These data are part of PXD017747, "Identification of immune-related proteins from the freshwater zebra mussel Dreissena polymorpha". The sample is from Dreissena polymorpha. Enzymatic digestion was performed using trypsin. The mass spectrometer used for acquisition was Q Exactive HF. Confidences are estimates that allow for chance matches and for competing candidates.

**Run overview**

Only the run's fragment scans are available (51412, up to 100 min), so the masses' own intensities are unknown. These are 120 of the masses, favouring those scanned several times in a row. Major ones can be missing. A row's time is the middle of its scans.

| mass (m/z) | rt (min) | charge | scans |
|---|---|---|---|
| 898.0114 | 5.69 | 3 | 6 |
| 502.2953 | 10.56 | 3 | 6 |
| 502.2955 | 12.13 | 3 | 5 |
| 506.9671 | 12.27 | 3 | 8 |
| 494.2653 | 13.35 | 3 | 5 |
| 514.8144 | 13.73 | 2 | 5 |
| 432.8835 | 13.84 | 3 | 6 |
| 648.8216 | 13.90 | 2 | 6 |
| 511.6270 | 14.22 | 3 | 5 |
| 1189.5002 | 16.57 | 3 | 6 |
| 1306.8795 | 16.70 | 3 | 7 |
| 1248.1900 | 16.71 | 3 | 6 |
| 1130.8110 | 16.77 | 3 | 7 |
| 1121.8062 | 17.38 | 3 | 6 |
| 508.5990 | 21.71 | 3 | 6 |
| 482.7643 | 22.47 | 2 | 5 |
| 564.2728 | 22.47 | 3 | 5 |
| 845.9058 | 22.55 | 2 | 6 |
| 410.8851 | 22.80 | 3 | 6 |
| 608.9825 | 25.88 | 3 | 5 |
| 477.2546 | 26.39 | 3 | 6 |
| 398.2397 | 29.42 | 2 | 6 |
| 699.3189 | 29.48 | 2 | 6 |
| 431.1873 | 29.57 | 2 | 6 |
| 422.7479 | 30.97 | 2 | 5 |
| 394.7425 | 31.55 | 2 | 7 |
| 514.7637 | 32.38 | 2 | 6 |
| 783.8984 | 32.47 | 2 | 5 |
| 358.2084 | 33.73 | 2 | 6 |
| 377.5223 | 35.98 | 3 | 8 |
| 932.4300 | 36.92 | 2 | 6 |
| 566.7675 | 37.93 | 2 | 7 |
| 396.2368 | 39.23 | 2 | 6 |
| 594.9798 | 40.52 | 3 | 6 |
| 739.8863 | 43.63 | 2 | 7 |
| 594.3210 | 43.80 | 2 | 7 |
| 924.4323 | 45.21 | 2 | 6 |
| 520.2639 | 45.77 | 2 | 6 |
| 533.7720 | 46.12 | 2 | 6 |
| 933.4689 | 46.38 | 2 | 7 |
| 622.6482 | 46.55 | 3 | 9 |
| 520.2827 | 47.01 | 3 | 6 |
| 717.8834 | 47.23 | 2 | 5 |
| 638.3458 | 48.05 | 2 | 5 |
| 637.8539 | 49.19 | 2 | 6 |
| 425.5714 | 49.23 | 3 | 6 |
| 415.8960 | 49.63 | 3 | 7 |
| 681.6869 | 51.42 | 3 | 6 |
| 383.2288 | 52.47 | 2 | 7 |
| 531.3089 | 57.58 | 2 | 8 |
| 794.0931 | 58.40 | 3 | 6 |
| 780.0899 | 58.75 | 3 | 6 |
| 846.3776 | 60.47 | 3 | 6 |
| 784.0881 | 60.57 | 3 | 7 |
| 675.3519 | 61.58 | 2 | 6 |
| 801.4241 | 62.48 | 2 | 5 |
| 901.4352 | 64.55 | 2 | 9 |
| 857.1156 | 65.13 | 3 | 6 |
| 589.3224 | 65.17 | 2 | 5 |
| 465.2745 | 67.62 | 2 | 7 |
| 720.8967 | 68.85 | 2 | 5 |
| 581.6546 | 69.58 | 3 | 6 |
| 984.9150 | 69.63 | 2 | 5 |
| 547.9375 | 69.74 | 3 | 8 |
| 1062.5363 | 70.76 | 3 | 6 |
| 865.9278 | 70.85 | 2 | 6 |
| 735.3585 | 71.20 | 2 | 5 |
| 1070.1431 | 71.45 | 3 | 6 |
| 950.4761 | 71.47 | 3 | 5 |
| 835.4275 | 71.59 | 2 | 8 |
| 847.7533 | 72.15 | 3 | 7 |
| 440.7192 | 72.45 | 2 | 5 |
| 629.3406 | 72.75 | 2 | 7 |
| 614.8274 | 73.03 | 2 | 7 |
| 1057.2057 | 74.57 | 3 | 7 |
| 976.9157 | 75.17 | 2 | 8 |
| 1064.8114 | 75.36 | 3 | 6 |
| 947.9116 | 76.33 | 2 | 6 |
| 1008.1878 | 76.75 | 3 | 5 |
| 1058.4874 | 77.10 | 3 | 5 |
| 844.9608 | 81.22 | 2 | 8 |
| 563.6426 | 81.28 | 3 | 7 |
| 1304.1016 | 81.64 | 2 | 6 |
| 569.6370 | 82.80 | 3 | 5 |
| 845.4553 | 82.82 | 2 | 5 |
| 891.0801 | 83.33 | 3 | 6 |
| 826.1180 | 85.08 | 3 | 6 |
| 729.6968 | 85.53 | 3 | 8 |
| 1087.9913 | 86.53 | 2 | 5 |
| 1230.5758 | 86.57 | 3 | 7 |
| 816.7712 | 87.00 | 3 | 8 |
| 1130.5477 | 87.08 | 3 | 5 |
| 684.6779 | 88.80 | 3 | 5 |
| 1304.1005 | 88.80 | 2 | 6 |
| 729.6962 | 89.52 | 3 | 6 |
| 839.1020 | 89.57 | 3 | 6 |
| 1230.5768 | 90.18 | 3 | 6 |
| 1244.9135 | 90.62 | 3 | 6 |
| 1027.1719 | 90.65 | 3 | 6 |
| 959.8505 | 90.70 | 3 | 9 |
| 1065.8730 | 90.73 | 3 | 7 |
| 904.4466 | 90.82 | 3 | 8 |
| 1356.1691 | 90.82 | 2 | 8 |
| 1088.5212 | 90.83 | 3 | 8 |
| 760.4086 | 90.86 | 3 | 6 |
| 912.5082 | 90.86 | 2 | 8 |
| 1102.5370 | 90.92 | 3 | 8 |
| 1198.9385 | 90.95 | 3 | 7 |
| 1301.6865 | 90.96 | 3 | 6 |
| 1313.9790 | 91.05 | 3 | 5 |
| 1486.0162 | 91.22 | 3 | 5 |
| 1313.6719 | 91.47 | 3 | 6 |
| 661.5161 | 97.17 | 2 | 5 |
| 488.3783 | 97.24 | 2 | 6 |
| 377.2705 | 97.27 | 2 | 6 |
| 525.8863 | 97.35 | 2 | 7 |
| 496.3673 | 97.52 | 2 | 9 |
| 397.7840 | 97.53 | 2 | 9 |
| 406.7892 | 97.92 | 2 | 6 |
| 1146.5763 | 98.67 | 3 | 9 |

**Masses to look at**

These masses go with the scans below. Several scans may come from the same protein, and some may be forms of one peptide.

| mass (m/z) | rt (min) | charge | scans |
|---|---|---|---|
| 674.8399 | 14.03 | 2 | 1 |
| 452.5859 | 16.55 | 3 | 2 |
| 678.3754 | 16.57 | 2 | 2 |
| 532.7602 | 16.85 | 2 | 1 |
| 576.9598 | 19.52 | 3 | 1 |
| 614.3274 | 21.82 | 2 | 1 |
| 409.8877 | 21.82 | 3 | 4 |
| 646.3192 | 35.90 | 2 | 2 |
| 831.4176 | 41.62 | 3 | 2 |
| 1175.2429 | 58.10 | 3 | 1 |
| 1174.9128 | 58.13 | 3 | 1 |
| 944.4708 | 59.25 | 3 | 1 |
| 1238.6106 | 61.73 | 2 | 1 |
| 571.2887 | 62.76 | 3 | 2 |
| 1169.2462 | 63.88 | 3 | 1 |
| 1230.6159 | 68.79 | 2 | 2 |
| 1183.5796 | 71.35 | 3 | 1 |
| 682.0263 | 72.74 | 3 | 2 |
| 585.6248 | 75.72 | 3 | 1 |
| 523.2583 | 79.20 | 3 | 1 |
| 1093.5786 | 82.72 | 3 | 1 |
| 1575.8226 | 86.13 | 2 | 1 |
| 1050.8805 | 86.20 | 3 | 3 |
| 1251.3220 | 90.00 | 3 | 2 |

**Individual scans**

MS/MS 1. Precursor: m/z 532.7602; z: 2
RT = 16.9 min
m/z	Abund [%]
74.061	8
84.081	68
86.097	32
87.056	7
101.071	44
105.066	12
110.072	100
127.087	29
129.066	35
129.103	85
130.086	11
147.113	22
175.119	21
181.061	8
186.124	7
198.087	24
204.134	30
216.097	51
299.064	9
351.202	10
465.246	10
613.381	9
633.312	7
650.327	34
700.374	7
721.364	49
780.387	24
Peak assignments:
y1	147.113
y2	204.134
y3	351.202
y4	465.246
y6	650.327
y7	721.364
b2	129.066
b3	216.097
y1-H2O	129.103
y1-NH3	130.086
y2-H2O	186.124
b3-H2O	198.087
a2	101.071
K-NH3 immonium	84.081
N immonium	87.056
Proposed peptides:
1) GASQAGQNFGK (confidence 99%)
Protein: Transgelin (DPMN_050046, A0A9D4CG07)

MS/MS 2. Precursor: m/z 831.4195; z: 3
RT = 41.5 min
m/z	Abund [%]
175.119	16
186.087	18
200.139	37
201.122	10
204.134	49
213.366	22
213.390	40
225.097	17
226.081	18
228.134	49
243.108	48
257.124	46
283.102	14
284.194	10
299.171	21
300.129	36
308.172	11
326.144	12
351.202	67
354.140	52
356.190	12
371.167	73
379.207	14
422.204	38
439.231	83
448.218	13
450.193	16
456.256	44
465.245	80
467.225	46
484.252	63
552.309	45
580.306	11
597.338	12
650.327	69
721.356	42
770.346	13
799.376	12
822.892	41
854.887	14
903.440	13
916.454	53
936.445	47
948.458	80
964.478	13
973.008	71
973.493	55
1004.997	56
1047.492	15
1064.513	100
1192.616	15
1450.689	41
Against scan 1, the neutral mass is about 1427.73 Da heavier. Shared peaks include that scan's y2, y3, y4, y6 and y7.
Peak assignments:
y2	204.134
y3	351.202
y4	465.245
y6	650.327
y7	721.356
y9	936.445
y11	1064.513
y12	1192.616
y15	1450.689
y16²⁺	799.376
y19²⁺	948.458
y20²⁺	1004.997
b3	257.124
b4	371.167
b5	484.252
b6	597.338
y4-NH3	448.218
y11-NH3	1047.492
y17-NH3²⁺	854.887
y19-CH4SO²⁺	916.454
b4-NH3	354.140
b5-NH3	467.225
b6-NH3	580.306
a5	456.256
internal GQ	186.087
internal NI-CO	200.139
internal NI	228.134
internal QN	243.108
internal GLQ	299.171
internal GQN	300.129
internal QNI	356.190
Proposed peptides:
1) AGQNIIGLQM[+15.9949]GSNKGASQAGQNFGK (confidence 99%)
Protein: Transgelin (DPMN_050046, A0A9D4CG07)

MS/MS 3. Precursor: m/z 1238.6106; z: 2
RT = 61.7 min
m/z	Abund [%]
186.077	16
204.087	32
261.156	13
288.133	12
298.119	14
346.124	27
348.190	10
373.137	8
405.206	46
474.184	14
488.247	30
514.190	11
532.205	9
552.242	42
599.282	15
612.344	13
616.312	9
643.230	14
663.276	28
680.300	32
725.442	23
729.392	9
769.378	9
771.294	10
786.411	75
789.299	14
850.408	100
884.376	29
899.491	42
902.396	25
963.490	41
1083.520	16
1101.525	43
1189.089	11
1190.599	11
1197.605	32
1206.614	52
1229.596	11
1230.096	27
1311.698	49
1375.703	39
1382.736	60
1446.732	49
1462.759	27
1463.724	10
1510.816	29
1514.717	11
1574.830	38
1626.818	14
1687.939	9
Peak assignments:
y2	261.156
y3	348.190
y4	405.206
y5	552.242
y6	680.300
y8	850.408
y9	963.490
y11	1190.599
y13	1375.703
y14	1446.732
y15	1574.830
y16	1687.939
b4	532.205
b6	789.299
b7	902.396
b9	1101.525
b14	1626.818
y5-CH4SO	488.247
y6-NH3	663.276
y7-CH4SO	729.392
y8-CH4SO	786.411
y13-CH4SO	1311.698
y14-CH4SO	1382.736
y17-H2O²⁺	899.491
b2-H2O	298.119
b4-H2O	514.190
b5-H2O	643.230
b6-H2O	771.294
b7-H2O	884.376
b9-H2O	1083.520
a2	288.133
parent-CH4SO²⁺	1206.614
parent-H2O²⁺	1229.596
parent-NH3²⁺	1230.096
internal TDE	346.124
internal DEQ	373.137
internal TDEQ	474.184
Proposed peptides:
1) EWTDEQLKAGQNIIGLQM[+15.9949]GSNK (confidence 99%)
Protein: Transgelin (DPMN_050046, A0A9D4CG07)

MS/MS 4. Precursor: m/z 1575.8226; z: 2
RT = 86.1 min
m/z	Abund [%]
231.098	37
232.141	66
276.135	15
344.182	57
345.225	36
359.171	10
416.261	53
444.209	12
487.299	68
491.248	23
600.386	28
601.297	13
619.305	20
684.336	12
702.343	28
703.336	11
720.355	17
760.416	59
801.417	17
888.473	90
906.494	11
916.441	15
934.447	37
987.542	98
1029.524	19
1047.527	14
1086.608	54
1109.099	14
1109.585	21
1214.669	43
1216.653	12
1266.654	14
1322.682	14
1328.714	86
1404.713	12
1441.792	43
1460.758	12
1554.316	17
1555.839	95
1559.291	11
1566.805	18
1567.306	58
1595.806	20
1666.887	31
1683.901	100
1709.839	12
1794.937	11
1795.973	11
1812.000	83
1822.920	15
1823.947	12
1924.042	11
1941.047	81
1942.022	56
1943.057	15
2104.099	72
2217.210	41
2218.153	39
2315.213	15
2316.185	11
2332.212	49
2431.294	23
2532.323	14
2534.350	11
Peak assignments:
y2	232.141
y3	345.225
y4	416.261
y5	487.299
y6	600.386
y7	760.416
y8	888.473
y9	987.542
y10	1086.608
y11	1214.669
y12	1328.714
y13	1441.792
y14	1555.839
y15	1683.901
y16	1812.000
y16²⁺	906.494
y17	1941.047
y18	2104.099
y19	2217.210
y19²⁺	1109.099
y20	2332.212
y21	2431.294
y22	2532.323
y22²⁺	1266.654
y25²⁺	1460.758
b2	231.098
b3	344.182
b4	491.248
b5	619.305
b6	720.355
b8	934.447
b9	1047.527
b13	1595.806
b14	1709.839
b15	1822.920
y15-NH3	1666.887
y20-NH3	2315.213
b5-H2O	601.297
b6-H2O	702.343
b6-NH3	703.336
b7-H2O	801.417
b8-H2O	916.441
b9-H2O	1029.524
a15	1794.937
parent-H2O²⁺	1566.805
parent-NH3²⁺	1567.306
internal FQ	276.135
internal QTVD	444.209
Proposed peptides:
1) TELFQTVDLYEKQNLNQVVQC[+57.0215]IAALGR (confidence 99%)
Protein: Transgelin (DPMN_050046, A0A9D4CG07)

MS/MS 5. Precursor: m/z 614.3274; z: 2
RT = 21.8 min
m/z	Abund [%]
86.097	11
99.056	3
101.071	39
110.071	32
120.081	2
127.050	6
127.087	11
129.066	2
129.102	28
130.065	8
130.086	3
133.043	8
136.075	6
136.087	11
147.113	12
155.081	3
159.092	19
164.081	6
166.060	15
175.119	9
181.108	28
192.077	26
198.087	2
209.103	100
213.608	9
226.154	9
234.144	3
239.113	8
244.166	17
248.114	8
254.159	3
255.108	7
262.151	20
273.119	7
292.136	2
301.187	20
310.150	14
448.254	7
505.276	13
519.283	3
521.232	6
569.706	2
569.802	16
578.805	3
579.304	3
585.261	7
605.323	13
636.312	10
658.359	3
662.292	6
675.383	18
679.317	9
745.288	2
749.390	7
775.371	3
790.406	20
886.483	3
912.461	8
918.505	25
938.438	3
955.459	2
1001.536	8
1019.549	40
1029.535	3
Peak assignments:
y1	147.113
y2	244.166
y3	301.187
y4	448.254
y5	505.276
y7	675.383
y8	790.406
y9	918.505
y10	1019.549
y11²⁺	578.805
b2	209.103
b3	310.150
y1-H2O	129.102
y1-NH3	130.086
y2-H2O	226.154
y7-NH3	658.359
y10-H2O	1001.536
y11-H2O²⁺	569.802
b3-H2O	292.136
a2	181.108
parent-H2O²⁺	605.323
internal GP-CO	127.087
internal GP	155.081
internal HT	239.113
L/I immonium	86.097
H immonium	110.071
F immonium	120.081
y11²⁺ 13C	579.304
Proposed peptides:
1) AHTKDGLGFGPK (confidence 99%)
Protein: Transgelin (DPMN_050046, A0A9D4CG07)

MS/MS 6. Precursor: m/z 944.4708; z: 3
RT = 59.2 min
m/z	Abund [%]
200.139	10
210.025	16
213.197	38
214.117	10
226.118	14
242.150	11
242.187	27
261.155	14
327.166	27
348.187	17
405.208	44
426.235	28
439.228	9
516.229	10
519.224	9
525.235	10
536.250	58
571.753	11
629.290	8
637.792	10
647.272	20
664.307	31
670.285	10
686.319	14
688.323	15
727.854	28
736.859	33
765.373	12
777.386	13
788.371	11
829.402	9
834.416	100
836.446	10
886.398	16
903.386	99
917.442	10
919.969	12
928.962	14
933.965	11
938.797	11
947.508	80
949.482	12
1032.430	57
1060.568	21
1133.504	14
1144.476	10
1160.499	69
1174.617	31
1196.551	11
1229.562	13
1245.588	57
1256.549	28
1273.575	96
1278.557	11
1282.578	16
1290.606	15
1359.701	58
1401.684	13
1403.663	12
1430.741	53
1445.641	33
Relative to scan 3, this peptide measures about 355.18 Da heavier. The peaks in common include that scan's y2, y3 and y4.
Peak assignments:
y2	261.155
y3	348.187
y4	405.208
y5	536.250
y6	664.307
y7	777.386
y8	834.416
y9	947.508
y10	1060.568
y11	1174.617
y13	1359.701
y14	1430.741
b6	788.371
b7	903.386
b8	1032.430
b9	1160.499
b10	1273.575
b11	1401.684
b12²⁺	736.859
b13²⁺	765.373
b14²⁺	829.402
y5-NH3	519.224
y6-NH3	647.272
b5-NH3	670.285
b9-H2O²⁺	571.753
b10-NH3	1256.549
b12-H2O²⁺	727.854
b16-H2O²⁺	933.965
a10	1245.588
parent-NH3³⁺	938.797
internal KA	200.139
internal QL	242.150
internal LK	242.187
Proposed peptides:
1) QSREWTDEQLKAGQNIIGLQMGSNK (confidence 99%)
Protein: Transgelin (DPMN_050046, A0A9D4CG07)

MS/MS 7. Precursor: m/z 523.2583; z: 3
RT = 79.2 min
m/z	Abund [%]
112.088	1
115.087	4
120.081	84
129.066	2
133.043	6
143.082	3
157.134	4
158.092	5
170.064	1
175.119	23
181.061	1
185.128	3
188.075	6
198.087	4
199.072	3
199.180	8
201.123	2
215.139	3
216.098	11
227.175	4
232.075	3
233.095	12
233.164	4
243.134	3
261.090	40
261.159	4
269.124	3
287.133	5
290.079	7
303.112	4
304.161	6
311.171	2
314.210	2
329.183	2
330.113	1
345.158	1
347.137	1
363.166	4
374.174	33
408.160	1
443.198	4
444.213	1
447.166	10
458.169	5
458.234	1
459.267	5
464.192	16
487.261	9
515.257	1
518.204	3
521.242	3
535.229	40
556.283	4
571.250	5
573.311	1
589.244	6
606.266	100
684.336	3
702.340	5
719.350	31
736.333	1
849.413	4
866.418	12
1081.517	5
Peak assignments:
y1	175.119
y2	304.161
y3	464.192
y4	535.229
y5	606.266
y6	719.350
y7	866.418
y9	1081.517
b2	261.090
b3	374.174
b4	487.261
b7	849.413
y1-NH3	158.092
y2-NH3	287.133
y3-NH3	447.166
y4-NH3	518.204
y5-NH3	589.244
b5-H2O	556.283
b6-H2O	684.336
a2	233.095
internal AA-CO	115.087
internal AA	143.082
internal LA-CO	157.134
internal LA	185.128
internal SQ-H2O	198.087
internal LI-CO	199.180
internal IS	201.123
internal EL-CO	215.139
internal SQ	216.098
internal LI	227.175
internal AC[+57.0215]	232.075
internal FL-CO	233.164
internal EL	243.134
internal FL	261.159
internal C[+57.0215]E	290.079
internal AAC[+57.0215]	303.112
internal ISQ-H2O	311.171
internal LIS	314.210
internal ISQ	329.183
internal SQF-H2O	345.158
internal SQF	363.166
R-NH3 immonium	112.088
F immonium	120.081
C(cam) immonium	133.043
Proposed peptides:
1) MELISQFLAAC[+57.0215]ER (confidence 99%)
Protein: Transgelin (DPMN_050046, A0A9D4CG07)

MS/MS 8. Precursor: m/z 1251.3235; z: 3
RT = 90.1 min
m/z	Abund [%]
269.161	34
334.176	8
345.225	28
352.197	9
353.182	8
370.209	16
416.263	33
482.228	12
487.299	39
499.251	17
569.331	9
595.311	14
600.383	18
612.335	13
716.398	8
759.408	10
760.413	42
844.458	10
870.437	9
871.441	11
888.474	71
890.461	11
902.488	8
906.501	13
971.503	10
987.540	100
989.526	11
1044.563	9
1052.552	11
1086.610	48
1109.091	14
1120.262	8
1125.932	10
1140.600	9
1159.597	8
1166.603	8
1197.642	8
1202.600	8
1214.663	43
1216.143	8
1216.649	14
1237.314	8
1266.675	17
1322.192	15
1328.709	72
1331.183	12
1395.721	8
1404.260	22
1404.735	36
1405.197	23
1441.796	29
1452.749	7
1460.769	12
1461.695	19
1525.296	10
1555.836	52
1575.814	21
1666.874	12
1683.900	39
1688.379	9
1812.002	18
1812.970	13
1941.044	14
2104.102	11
Compared with scan 4, the neutral mass is about 601.32 Da heavier. Shared peaks include that scan's y15, y16, y16²⁺, y17, y18, y19²⁺, y22²⁺ and y25²⁺.
Peak assignments:
y3	345.225
y4	416.263
y5	487.299
y6	600.383
y7	760.413
y8	888.474
y9	987.540
y10	1086.610
y11	1214.663
y12	1328.709
y13	1441.796
y14	1555.836
y15	1683.900
y16	1812.002
y16²⁺	906.501
y17	1941.044
y18	2104.102
y18²⁺	1052.552
y19²⁺	1109.091
y20²⁺	1166.603
y21²⁺	1216.143
y22²⁺	1266.675
y25²⁺	1460.769
y26²⁺	1525.296
y27²⁺	1575.814
b3	334.176
b6²⁺	352.197
y8-NH3	871.441
y11-NH3	1197.642
y15-NH3	1666.874
y23-NH3²⁺	1322.192
y24-NH3²⁺	1395.721
internal PK[+43.0058]	269.161
internal PK[+43.0058]T	370.209
internal PK[+43.0058]TE	499.251
internal PK[+43.0058]TEL	612.335
internal PK[+43.0058]TELF	759.408
y21²⁺ 13C	1216.649
Proposed peptides:
1) YGLPK[+43.0058]TELFQTVDLYEKQNLNQVVQC[+57.0215]IAALGR (confidence 90%)
Protein: Transgelin (DPMN_050046, A0A9D4CG07)

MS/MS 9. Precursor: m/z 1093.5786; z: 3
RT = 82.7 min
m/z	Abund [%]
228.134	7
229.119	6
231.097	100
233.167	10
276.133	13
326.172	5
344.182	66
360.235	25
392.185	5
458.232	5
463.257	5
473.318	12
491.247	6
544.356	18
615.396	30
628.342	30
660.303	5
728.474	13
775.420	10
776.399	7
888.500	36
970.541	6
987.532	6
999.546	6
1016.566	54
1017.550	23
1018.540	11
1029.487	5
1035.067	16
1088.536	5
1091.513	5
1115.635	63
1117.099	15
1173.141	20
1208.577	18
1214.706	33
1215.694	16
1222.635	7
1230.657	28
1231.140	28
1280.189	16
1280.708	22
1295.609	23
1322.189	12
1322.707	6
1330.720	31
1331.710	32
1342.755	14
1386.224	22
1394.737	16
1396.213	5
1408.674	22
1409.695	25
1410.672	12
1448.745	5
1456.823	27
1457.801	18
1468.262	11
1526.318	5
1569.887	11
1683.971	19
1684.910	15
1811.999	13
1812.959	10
Relative to scan 4, this peptide measures about 128.08 Da heavier. Recurring here: scan 4's b2, b3 and b4. Shifted by that mass: scan 4's y3 to 473.318 (y4 here), y4 to 544.356 (y5 here), y5 to 615.396 (y6 here), y6 to 728.474 (y7 here), y7 to 888.500 (y8 here).
Peak assignments:
y3	360.235
y4	473.318
y5	544.356
y6	615.396
y7	728.474
y8	888.500
y9	1016.566
y10	1115.635
y11	1214.706
y12	1342.755
y13	1456.823
y14	1569.887
y16	1811.999
y17²⁺	970.541
y18²⁺	1035.067
y20²⁺	1173.141
y21²⁺	1230.657
y22²⁺	1280.189
y23²⁺	1330.720
y24²⁺	1394.737
y25²⁺	1468.262
b2	231.097
b3	344.182
b4	491.247
y9-NH3	999.546
y23-NH3²⁺	1322.189
y24-NH3²⁺	1386.224
b3-H2O	326.172
a4	463.257
internal NL	228.134
internal DL	229.119
internal FQ	276.133
Proposed peptides:
1) TELFQTVDLYEKQNLNQVVQC[+57.0215]IAALGRK (confidence 99%)
Protein: Transgelin (DPMN_050046, A0A9D4CG07)

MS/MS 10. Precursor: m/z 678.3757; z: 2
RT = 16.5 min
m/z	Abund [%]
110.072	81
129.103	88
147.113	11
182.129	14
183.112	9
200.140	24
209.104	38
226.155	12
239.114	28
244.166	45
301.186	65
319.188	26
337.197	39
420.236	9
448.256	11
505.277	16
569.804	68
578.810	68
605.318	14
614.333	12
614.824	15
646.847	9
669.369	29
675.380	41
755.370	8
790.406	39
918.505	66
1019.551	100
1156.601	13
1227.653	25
Compared with scan 5, the neutral mass is about 128.10 Da heavier. The peaks in common include scan 5's y3, y4, y5, y7, y8, y9, y10 and y11²⁺. Shifted by that mass: scan 5's b2 to 337.197 (b3 here).
Peak assignments:
y1	147.113
y2	244.166
y3	301.186
y4	448.256
y5	505.277
y7	675.380
y8	790.406
y9	918.505
y10	1019.551
y11	1156.601
y11²⁺	578.810
y12	1227.653
y12²⁺	614.333
b2	200.140
b3	337.197
b12²⁺	605.318
y1-H2O	129.103
y2-H2O	226.155
y11-H2O²⁺	569.804
b2-H2O	182.129
b2-NH3	183.112
b3-H2O	319.188
b4-H2O	420.236
parent-H2O²⁺	669.369
internal AH	209.104
internal HT	239.114
H immonium	110.072
Proposed peptides:
1) KAHTKDGLGFGPK (confidence 99%)
Protein: Transgelin (DPMN_050046, A0A9D4CG07)

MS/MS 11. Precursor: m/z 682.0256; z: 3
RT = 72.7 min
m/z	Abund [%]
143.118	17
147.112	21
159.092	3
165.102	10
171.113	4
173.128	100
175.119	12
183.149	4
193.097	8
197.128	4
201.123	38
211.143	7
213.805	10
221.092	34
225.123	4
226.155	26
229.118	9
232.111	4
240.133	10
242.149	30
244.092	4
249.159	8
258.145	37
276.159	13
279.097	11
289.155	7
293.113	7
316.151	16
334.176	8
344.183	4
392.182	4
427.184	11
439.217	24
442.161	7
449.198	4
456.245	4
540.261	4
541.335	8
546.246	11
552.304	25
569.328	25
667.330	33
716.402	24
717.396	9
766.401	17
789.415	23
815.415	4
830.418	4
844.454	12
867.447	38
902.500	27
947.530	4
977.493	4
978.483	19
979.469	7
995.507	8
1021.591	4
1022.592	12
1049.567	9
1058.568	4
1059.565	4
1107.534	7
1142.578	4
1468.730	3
Peak assignments:
y1	147.112
y2	276.159
y3	439.217
y4	552.304
y5	667.330
y6	766.401
y7	867.447
y8	995.507
y9	1142.578
b2	221.092
b3	334.176
b7	789.415
b8	902.500
b9	1049.567
y2-H2O	258.145
y8-H2O	977.493
y8-NH3	978.483
y12-NH3	1468.730
a2	193.097
internal GL-CO	143.118
internal GL	171.113
internal TV-CO	173.128
internal LP-CO	183.149
internal TV	201.123
internal LP	211.143
internal PK	226.155
internal DL	229.118
internal YE	293.113
internal TVD	316.151
internal TEL	344.183
internal DLY	392.182
internal PKTE	456.245
internal PKTEL	569.328
internal PKTELF	716.402
Proposed peptides:
1) YGLPKTELFQTVDLYEK (confidence 99%)
Protein: Transgelin (DPMN_050046, A0A9D4CG07)

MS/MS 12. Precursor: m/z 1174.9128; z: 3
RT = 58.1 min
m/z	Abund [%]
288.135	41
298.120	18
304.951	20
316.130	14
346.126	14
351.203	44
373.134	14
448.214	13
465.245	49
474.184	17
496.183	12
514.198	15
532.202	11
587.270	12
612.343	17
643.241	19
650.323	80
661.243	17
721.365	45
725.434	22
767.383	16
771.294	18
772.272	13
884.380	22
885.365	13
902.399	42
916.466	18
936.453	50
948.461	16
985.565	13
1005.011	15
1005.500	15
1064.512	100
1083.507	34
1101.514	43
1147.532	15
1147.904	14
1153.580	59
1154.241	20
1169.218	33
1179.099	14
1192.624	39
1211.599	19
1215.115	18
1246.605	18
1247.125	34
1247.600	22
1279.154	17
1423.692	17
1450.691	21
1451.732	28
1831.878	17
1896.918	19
Peak assignments:
y3	351.203
y4	465.245
y6	650.323
y7	721.365
y9	936.453
y11	1064.512
y12	1192.624
y15	1450.691
y19²⁺	948.461
y20²⁺	1005.011
y25²⁺	1246.605
b2	316.130
b4	532.202
b5	661.243
b7	902.399
b9	1101.514
y4-NH3	448.214
b2-H2O	298.120
b4-H2O	514.198
b5-H2O	643.241
b6-H2O	771.294
b6-NH3	772.272
b7-H2O	884.380
b7-NH3	885.365
b9-H2O	1083.507
a2	288.135
internal TDE	346.126
internal DEQ	373.134
internal TDEQ	474.184
Proposed peptides:
1) EWTDEQLKAGQNIIGLQM[+15.9949]GSNKGASQAGQNFGK isolated at M+1 (confidence 75%)
2) EWTDEQLKAGQN[+0.9840]IIGLQM[+15.9949]GSNKGASQAGQNFGK (confidence 15%)
Protein: Transgelin (DPMN_050046, A0A9D4CG07)

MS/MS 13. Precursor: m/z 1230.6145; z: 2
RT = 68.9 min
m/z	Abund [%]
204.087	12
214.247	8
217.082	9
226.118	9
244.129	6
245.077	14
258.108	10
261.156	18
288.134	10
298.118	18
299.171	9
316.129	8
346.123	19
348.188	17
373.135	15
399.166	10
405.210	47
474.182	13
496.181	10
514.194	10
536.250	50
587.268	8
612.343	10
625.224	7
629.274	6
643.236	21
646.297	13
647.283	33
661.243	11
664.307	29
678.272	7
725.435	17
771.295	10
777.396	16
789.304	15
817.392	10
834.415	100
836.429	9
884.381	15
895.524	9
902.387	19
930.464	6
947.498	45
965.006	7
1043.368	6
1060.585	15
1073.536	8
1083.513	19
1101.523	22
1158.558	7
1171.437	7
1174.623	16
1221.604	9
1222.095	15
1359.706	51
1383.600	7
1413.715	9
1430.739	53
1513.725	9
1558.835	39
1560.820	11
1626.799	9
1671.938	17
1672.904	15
Compared with scan 3, the neutral mass is about 15.99 Da lighter. Shared peaks include that scan's b6, b7, b9, b14, y2, y3 and y4. Moved by the same mass: scan 3's y5 to 536.250, y6 to 664.307, y8 to 834.415, y9 to 947.498, y11 to 1174.623.
Peak assignments:
y2	261.156
y3	348.188
y4	405.210
y5	536.250
y6	664.307
y7	777.396
y8	834.415
y9	947.498
y10	1060.585
y11	1174.623
y13	1359.706
y14	1430.739
y15	1558.835
y16	1671.938
y18²⁺	965.006
b2	316.129
b5	661.243
b6	789.304
b7	902.387
b9	1101.523
b13	1513.725
b14	1626.799
y2-NH3	244.129
y6-H2O	646.297
y6-NH3	647.283
y8-NH3	817.392
y9-NH3	930.464
y14-NH3	1413.715
b2-H2O	298.118
b3-H2O	399.166
b4-H2O	514.194
b5-H2O	643.236
b6-H2O	771.295
b7-H2O	884.381
b9-H2O	1083.513
a2	288.134
parent-H2O²⁺	1221.604
parent-NH3²⁺	1222.095
internal TD	217.082
internal DE	245.077
internal EQ	258.108
internal GLQ	299.171
internal TDE	346.123
internal DEQ	373.135
internal TDEQ	474.182
Proposed peptides:
1) EWTDEQLKAGQNIIGLQMGSNK (confidence 99%)
Protein: Transgelin (DPMN_050046, A0A9D4CG07)

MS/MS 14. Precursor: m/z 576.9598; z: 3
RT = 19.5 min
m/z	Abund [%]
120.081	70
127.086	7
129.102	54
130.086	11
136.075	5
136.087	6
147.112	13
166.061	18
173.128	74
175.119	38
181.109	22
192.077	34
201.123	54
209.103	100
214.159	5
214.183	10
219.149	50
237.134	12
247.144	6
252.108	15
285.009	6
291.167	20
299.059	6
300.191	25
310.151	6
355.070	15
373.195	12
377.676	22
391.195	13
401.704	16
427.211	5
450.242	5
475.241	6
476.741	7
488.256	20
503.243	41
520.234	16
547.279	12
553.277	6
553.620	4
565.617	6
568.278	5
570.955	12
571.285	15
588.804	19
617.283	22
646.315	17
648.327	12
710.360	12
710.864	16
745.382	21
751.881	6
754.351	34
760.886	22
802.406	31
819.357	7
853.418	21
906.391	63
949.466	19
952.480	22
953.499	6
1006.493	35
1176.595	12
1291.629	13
Relative to scan 5, this peptide measures about 501.22 Da heavier. The peaks in common include scan 5's b2 and b3. Moved by the same mass: that scan's y1 to 648.327 (y5 here), y2 to 745.382 (y6 here), y3 to 802.406 (y7 here), y4 to 949.466 (y8 here), y5 to 1006.493 (y9 here).
Peak assignments:
y1	175.119
y3	391.195
y4	520.234
y5	648.327
y6	745.382
y6²⁺	373.195
y7	802.406
y7²⁺	401.704
y8	949.466
y8²⁺	475.241
y9	1006.493
y11	1176.595
y11²⁺	588.804
y12	1291.629
y12²⁺	646.315
y13²⁺	710.360
y14²⁺	760.886
b2	209.103
b3	310.151
b5	553.277
y4-NH3²⁺	252.108
y14-H2O²⁺	751.881
a2	181.109
parent-H2O³⁺	570.955
parent-NH3³⁺	571.285
F immonium	120.081
y13²⁺ 13C	710.864
Proposed peptides:
1) AHTKDGLGFGPKESER (confidence 99%)
Protein: Transgelin (DPMN_050046, A0A9D4CG07)
Likely interfering peptide: SIVVHNPDGSK (2+, m/z 576.80): y1 147.112, b2 201.123, y3 291.167, b3 300.191, y5 503.243, y6 617.283, y7 754.351, y8 853.418, y9 952.480

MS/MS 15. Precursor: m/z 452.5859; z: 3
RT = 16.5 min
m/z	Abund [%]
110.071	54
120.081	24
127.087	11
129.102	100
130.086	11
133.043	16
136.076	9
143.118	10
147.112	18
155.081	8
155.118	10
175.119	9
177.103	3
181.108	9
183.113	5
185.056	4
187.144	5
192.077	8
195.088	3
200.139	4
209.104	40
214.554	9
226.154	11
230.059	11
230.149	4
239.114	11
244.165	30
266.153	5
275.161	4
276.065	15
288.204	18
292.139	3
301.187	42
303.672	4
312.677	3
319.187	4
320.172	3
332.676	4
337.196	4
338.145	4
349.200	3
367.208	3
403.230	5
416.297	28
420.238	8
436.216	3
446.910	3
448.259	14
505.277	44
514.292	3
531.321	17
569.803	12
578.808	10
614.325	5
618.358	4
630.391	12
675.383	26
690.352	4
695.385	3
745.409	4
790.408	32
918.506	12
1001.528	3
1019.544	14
Same neutral mass as scan 10, at another charge and at about the same time. Recurring here: scan 10's y4, y5, y7, y8, y9, y10, y11²⁺ and y12²⁺.
Peak assignments:
y1	147.112
y2	244.165
y3	301.187
y4	448.259
y5	505.277
y6	618.358
y7	675.383
y8	790.408
y9	918.506
y10	1019.544
y11²⁺	578.808
y12²⁺	614.325
b2	200.139
b3	337.196
y1-H2O	129.102
y1-NH3	130.086
y2-H2O	226.154
y10-H2O	1001.528
y11-H2O²⁺	569.803
b2-NH3	183.113
b3-H2O	319.187
b3-NH3	320.172
b4-H2O	420.238
b5-NH3²⁺	275.161
b6-NH3²⁺	332.676
parent-NH3³⁺	446.910
internal GP-CO	127.087
internal GP	155.081
internal AH-CO	181.108
internal AH	209.104
internal TK	230.149
internal HT	239.114
internal HTK-H2O	349.200
internal HTK	367.208
H immonium	110.071
F immonium	120.081
Proposed peptides:
1) KAHTKDGLGFGPK (confidence 99%)
Protein: Transgelin (DPMN_050046, A0A9D4CG07)

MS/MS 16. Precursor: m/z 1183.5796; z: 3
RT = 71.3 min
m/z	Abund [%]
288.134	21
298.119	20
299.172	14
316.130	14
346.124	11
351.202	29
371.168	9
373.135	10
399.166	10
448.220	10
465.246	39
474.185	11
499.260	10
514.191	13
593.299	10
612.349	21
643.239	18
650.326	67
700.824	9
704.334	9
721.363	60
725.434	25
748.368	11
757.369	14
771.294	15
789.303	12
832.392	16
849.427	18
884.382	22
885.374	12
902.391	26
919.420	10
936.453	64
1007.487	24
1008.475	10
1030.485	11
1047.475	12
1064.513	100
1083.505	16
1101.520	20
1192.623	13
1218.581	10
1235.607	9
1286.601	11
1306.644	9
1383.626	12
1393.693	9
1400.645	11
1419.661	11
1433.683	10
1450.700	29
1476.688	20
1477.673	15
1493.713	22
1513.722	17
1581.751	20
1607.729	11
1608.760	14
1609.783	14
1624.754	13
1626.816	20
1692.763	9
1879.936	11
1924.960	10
Peak assignments: none made
Proposed peptides: none found

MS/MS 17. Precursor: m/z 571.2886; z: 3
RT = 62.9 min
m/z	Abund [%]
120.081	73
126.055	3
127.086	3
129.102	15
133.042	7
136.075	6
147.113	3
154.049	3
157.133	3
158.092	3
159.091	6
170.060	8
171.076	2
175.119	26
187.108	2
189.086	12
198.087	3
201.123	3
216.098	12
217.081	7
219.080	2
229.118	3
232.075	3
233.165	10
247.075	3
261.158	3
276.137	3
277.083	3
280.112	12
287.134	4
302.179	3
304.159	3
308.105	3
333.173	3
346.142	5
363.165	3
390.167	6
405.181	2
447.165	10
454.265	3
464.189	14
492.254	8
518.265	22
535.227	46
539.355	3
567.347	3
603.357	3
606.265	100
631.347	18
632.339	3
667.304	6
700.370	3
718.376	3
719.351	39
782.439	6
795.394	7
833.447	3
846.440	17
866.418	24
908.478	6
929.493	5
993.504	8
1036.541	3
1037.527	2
Relative to scan 7, the neutral mass is about 144.09 Da heavier. The peaks in common include that scan's y1, y2, y3, y4, y5, y6 and y7. Moved by the same mass: scan 7's b2 to 405.181 (b3 here), b3 to 518.265 (b4 here), b4 to 631.347 (b5 here), b7 to 993.504 (b8 here).
Peak assignments:
y1	175.119
y2	304.159
y3	464.189
y4	535.227
y5	606.265
y6	719.351
y7	866.418
b2	276.137
b3	405.181
b4	518.265
b5	631.347
b6	718.376
b7	846.440
b8	993.504
y1-NH3	158.092
y2-NH3	287.134
y3-NH3	447.165
b4-CH4SO	454.265
b5-CH4SO	567.347
b6-H2O	700.370
b7-CH4SO	782.439
a5	603.357
internal SQ-H2O	198.087
internal IS	201.123
internal SQ	216.098
internal AC[+57.0215]	232.075
internal FL-CO	233.165
internal FL	261.158
internal M[+15.9949]E	277.083
internal SQF	363.165
internal M[+15.9949]EL	390.167
F immonium	120.081
C(cam) immonium	133.042
Proposed peptides:
1) KM[+15.9949]ELISQFLAAC[+57.0215]ER (confidence 99%)
Protein: Transgelin (DPMN_050046, A0A9D4CG07)
Likely interfering peptide: SEIDMVQIKSEFER (3+, m/z 570.95): b2 217.081, y5 667.304, y6 795.394, y7 908.478, y8 1036.541

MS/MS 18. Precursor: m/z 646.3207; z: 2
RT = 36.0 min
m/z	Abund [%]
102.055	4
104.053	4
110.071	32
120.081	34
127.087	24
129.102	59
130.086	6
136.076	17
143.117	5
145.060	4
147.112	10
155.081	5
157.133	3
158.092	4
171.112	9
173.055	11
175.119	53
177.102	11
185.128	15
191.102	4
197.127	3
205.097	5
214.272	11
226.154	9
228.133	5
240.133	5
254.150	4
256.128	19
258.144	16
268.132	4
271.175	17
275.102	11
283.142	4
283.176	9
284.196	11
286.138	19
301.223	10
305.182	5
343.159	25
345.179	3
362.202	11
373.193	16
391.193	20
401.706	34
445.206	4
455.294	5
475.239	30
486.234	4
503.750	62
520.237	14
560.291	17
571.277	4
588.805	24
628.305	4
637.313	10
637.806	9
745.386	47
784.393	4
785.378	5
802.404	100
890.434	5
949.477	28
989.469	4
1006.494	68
Relative to scan 14, the neutral mass is about 437.23 Da lighter. The peaks in common include that scan's y6, y6²⁺, y7, y7²⁺, y8, y8²⁺, y9 and y11²⁺.
Peak assignments:
y1	175.119
y3	391.193
y4	520.237
y6	745.386
y6²⁺	373.193
y7	802.404
y7²⁺	401.706
y8	949.477
y8²⁺	475.239
y9	1006.494
y9²⁺	503.750
y10²⁺	560.291
y11²⁺	588.805
b2	173.055
b3	286.138
b4	343.159
y1-NH3	158.092
y7-H2O	784.393
y7-NH3	785.378
y9-NH3	989.469
b3-H2O	268.132
a2	145.060
a3	258.144
parent-H2O²⁺	637.313
parent-NH3²⁺	637.806
internal GP-CO	127.087
internal GL-CO	143.117
internal GP	155.081
internal GL	171.112
internal GF-CO	177.102
internal GF	205.097
internal PK	226.154
internal GLG	228.133
internal GPK	283.176
internal KES	345.179
E immonium	102.055
F immonium	120.081
Proposed peptides:
1) DGLGFGPKESER (confidence 99%)
Protein: Transgelin (DPMN_050046, A0A9D4CG07)

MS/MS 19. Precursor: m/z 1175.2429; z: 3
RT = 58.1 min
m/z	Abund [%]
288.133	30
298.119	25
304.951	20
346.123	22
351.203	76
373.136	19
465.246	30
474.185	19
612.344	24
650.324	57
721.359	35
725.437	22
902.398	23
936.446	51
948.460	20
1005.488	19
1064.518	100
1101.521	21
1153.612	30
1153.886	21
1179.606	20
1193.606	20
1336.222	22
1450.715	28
Peak assignments:
y3	351.203
y4	465.246
y6	650.324
y7	721.359
y9	936.446
y11	1064.518
y15	1450.715
y19²⁺	948.460
b7	902.398
b9	1101.521
b2-H2O	298.119
a2	288.133
internal TDE	346.123
internal DEQ	373.136
internal TDEQ	474.185
Proposed peptides:
1) EWTDEQLKAGQNIIGLQM[+15.9949]GSNKGASQAGQNFGK isolated at M+2 (confidence 80%)
Protein: Transgelin (DPMN_050046, A0A9D4CG07), if the peptide is right

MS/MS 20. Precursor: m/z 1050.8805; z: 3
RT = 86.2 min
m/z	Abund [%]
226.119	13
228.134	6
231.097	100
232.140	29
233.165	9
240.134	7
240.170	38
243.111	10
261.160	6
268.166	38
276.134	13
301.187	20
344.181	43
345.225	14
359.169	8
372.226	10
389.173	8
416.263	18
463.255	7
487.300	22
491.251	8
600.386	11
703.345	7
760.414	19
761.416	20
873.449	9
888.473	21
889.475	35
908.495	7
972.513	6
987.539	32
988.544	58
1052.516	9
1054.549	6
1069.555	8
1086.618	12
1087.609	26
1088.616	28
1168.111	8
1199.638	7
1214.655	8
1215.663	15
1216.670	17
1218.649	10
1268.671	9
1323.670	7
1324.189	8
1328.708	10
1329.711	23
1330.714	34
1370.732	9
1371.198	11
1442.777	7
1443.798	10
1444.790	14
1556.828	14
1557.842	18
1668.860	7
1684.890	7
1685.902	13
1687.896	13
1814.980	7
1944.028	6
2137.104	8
Same neutral mass as scan 4, at another charge and at about the same time. Shared peaks include that scan's y5, y6, y7, y8, y9, y10, y11 and y12.
Peak assignments:
y2	232.140
y3	345.225
y4	416.263
y5	487.300
y6	600.386
y7	760.414
y8	888.473
y9	987.539
y10	1086.618
y11	1214.655
y12	1328.708
b2	231.097
b3	344.181
b4	491.251
b22-H2O²⁺	1323.670
a4	463.255
Proposed peptides:
1) TELFQTVDLYEKQNLNQVVQC[+57.0215]IAALGR (confidence 99%)
Protein: Transgelin (DPMN_050046, A0A9D4CG07)

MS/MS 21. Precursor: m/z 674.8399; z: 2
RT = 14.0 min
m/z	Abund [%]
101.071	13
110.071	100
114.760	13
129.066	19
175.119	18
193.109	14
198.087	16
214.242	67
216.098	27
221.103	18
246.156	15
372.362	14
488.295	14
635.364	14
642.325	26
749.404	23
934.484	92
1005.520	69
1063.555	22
Relative to scan 1, this peptide measures about 284.16 Da heavier. Shared peaks include that scan's b2 and b3. Shifted by that mass: that scan's y2 to 488.295 (y4 here), y3 to 635.364 (y5 here), y4 to 749.404 (y6 here), y6 to 934.484 (y8 here), y7 to 1005.520 (y9 here).
Peak assignments:
y1	175.119
y2	246.156
y4	488.295
y5	635.364
y6	749.404
y8	934.484
y9	1005.520
b2	129.066
b3	216.098
b3-H2O	198.087
a2	101.071
Proposed peptides:
1) GASQAGQNFGK[+57.0215]AR (confidence 75%)
Protein: Transgelin (DPMN_050046, A0A9D4CG07), if the peptide is right

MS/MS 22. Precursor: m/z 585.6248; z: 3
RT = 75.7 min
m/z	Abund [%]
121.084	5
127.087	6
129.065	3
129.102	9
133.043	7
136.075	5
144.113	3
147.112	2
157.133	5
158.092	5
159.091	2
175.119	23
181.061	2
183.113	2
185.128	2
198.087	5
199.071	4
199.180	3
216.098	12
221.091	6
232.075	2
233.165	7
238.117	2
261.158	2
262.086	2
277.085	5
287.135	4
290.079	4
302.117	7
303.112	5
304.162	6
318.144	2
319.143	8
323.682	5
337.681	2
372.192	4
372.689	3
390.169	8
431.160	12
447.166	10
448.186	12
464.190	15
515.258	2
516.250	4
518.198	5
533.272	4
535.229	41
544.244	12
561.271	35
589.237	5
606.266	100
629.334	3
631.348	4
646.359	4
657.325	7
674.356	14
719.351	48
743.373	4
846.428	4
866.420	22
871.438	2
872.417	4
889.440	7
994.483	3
Relative to scan 17, this peptide measures about 43.01 Da heavier. Shared peaks include scan 17's y1, y2, y3, y4, y5, y6 and y7. Shifted by that mass: that scan's b2 to 319.143, b3 to 448.186, b4 to 561.271, b5 to 674.356, b7 to 889.440.
Peak assignments:
y1	175.119
y2	304.162
y3	464.190
y4	535.229
y5	606.266
y6	719.351
y7	866.420
y8	994.483
b2	319.143
b3	448.186
b4	561.271
b5	674.356
b5²⁺	337.681
b7	889.440
y1-NH3	158.092
y2-NH3	287.135
y3-NH3	447.166
y4-NH3	518.198
y5-NH3	589.237
b2-NH3	302.117
b3-NH3	431.160
b4-NH3	544.244
b5-NH3	657.325
b6-H2O	743.373
b6-H2O²⁺	372.192
b7-H2O	871.438
b7-NH3	872.417
a1	144.113
a4	533.272
a5	646.359
internal LA-CO	157.133
internal LA	185.128
internal SQ-H2O	198.087
internal SQ	216.098
internal AC[+57.0215]	232.075
internal FL-CO	233.165
internal FL	261.158
internal C[+57.0215]E-CO	262.086
internal M[+15.9949]E	277.085
internal C[+57.0215]E	290.079
internal AAC[+57.0215]	303.112
internal M[+15.9949]EL	390.169
C(cam) immonium	133.043
Proposed peptides:
1) [+43.0058]-KM[+15.9949]ELISQFLAAC[+57.0215]ER (confidence 80%)
2) K[+43.0058]M[+15.9949]ELISQFLAAC[+57.0215]ER (confidence 5%)
Protein: Transgelin (DPMN_050046, A0A9D4CG07)

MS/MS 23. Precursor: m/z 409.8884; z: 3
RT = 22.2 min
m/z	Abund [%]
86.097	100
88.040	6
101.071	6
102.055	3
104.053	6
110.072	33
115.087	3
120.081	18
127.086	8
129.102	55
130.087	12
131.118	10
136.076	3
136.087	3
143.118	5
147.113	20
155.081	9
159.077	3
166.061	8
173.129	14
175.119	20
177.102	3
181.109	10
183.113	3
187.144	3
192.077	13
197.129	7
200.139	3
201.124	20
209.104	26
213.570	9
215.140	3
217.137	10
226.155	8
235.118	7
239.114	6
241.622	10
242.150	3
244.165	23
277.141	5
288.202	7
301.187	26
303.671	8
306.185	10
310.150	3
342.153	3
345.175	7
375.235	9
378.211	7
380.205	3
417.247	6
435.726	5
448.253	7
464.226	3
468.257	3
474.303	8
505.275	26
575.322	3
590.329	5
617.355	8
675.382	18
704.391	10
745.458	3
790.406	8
Same neutral mass as scan 5, at another charge and at about the same time. Shared peaks include scan 5's b3, y1, y2, y3, y4, y5, y7 and y8.
Peak assignments:
y1	147.113
y2	244.165
y3	301.187
y4	448.253
y5	505.275
y7	675.382
y8	790.406
b2	209.104
b3	310.150
b5²⁺	277.141
y1-H2O	129.102
y1-NH3	130.087
y2-H2O	226.155
a2	181.109
internal GP-CO	127.086
internal GP	155.081
internal HT	239.114
internal TKD	345.175
L/I immonium	86.097
D immonium	88.040
H immonium	110.072
F immonium	120.081
Proposed peptides:
1) AHTKDGLGFGPK (confidence 99%)
Protein: Transgelin (DPMN_050046, A0A9D4CG07)

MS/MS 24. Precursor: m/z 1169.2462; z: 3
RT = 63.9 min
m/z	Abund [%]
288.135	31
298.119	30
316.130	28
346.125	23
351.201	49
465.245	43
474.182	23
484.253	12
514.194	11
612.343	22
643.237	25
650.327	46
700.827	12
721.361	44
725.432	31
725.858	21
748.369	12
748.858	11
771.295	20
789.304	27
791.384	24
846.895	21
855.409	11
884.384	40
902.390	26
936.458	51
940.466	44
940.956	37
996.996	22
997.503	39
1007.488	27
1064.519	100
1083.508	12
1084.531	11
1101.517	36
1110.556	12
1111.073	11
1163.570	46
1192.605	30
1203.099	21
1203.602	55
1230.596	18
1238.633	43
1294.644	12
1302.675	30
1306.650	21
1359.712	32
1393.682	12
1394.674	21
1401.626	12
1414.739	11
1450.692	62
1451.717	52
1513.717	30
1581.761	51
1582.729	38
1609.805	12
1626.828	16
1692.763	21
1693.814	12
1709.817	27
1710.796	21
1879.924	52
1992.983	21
Relative to scan 13, the neutral mass is about 1045.50 Da heavier. Recurring here: scan 13's b2, b6, b7, b9, b13 and b14. Shifted by that mass: that scan's y2 to 1306.650 (y13 here), y3 to 1393.682 (y14 here), y4 to 1450.692 (y15 here), y5 to 1581.761 (y16 here), y6 to 1709.817 (y17 here).
Peak assignments:
y3	351.201
y4	465.245
y6	650.327
y7	721.361
y9	936.458
y10	1007.488
y11	1064.519
y12	1192.605
y13	1306.650
y14	1393.682
y15	1450.692
y15²⁺	725.858
y16	1581.761
y16²⁺	791.384
y17	1709.817
y17²⁺	855.409
y19	1879.924
y19²⁺	940.466
y20	1992.983
y20²⁺	996.996
y22²⁺	1110.556
y24²⁺	1203.099
y25²⁺	1238.633
y26²⁺	1302.675
b2	316.130
b6	789.304
b7	902.390
b9	1101.517
b12²⁺	700.827
b13	1513.717
b14	1626.828
y17-NH3	1692.763
y17-NH3²⁺	846.895
y28-NH3²⁺	1414.739
b2-H2O	298.119
b4-H2O	514.194
b5-H2O	643.237
b6-H2O	771.295
b7-H2O	884.384
b9-H2O	1083.508
b13-H2O²⁺	748.369
b13-NH3²⁺	748.858
b14-NH3	1609.805
a2	288.135
parent-NH3³⁺	1163.570
internal TDE	346.125
internal TDEQ	474.182
y20²⁺ 13C	997.503
y24²⁺ 13C	1203.602
Proposed peptides:
1) EWTDEQLKAGQNIIGLQMGSNKGASQAGQNFGK (confidence 99%)
Protein: Transgelin (DPMN_050046, A0A9D4CG07)

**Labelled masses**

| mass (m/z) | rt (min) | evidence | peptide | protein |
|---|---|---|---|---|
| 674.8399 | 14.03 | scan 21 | GASQAGQNFGK[+57.0215]AR (uncertain) | Transgelin (A0A9D4CG07), if the peptide is right |
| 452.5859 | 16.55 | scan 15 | KAHTKDGLGFGPK | Transgelin (A0A9D4CG07) |
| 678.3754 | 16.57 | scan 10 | KAHTKDGLGFGPK | Transgelin (A0A9D4CG07) |
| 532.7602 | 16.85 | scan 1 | GASQAGQNFGK | Transgelin (A0A9D4CG07) |
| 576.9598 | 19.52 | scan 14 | AHTKDGLGFGPKESER | Transgelin (A0A9D4CG07) |
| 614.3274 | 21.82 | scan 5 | AHTKDGLGFGPK | Transgelin (A0A9D4CG07) |
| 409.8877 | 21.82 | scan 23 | AHTKDGLGFGPK | Transgelin (A0A9D4CG07) |
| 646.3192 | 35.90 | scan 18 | DGLGFGPKESER | Transgelin (A0A9D4CG07) |
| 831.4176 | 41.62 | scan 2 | AGQNIIGLQM[+15.9949]GSNKGASQAGQNFGK | Transgelin (A0A9D4CG07) |
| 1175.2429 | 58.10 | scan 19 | EWTDEQLKAGQNIIGLQM[+15.9949]GSNKGASQAGQNFGK isolated at M+2 (uncertain) | Transgelin (A0A9D4CG07), if the peptide is right |
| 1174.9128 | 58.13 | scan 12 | EWTDEQLKAGQNIIGLQM[+15.9949]GSNKGASQAGQNFGK isolated at M+1 (uncertain) | Transgelin (A0A9D4CG07) |
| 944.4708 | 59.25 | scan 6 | QSREWTDEQLKAGQNIIGLQMGSNK | Transgelin (A0A9D4CG07) |
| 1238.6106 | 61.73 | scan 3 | EWTDEQLKAGQNIIGLQM[+15.9949]GSNK | Transgelin (A0A9D4CG07) |
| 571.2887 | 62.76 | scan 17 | KM[+15.9949]ELISQFLAAC[+57.0215]ER | Transgelin (A0A9D4CG07) |
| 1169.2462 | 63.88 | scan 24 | EWTDEQLKAGQNIIGLQMGSNKGASQAGQNFGK | Transgelin (A0A9D4CG07) |
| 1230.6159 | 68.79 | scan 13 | EWTDEQLKAGQNIIGLQMGSNK | Transgelin (A0A9D4CG07) |
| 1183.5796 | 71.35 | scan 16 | unassigned | - |
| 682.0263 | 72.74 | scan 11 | YGLPKTELFQTVDLYEK | Transgelin (A0A9D4CG07) |
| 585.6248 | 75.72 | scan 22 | [+43.0058]-KM[+15.9949]ELISQFLAAC[+57.0215]ER (site uncertain) | Transgelin (A0A9D4CG07) |
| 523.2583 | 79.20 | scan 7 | MELISQFLAAC[+57.0215]ER | Transgelin (A0A9D4CG07) |
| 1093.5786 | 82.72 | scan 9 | TELFQTVDLYEKQNLNQVVQC[+57.0215]IAALGRK | Transgelin (A0A9D4CG07) |
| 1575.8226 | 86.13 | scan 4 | TELFQTVDLYEKQNLNQVVQC[+57.0215]IAALGR | Transgelin (A0A9D4CG07) |
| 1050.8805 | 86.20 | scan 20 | TELFQTVDLYEKQNLNQVVQC[+57.0215]IAALGR | Transgelin (A0A9D4CG07) |
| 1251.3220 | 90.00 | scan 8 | YGLPK[+43.0058]TELFQTVDLYEKQNLNQVVQC[+57.0215]IAALGR | Transgelin (A0A9D4CG07) |

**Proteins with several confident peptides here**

- Scans 1, 2, 3, 4, 5, 6, 7, 8, 9, 10, 11, 12, 13, 14, 15, 17, 18, 20, 22, 23 and 24: 15 peptides of Transgelin (DPMN_050046, A0A9D4CG07). These scans cover residues 88-186 of its 192 residues. Scans 19 and 21 may belong here too.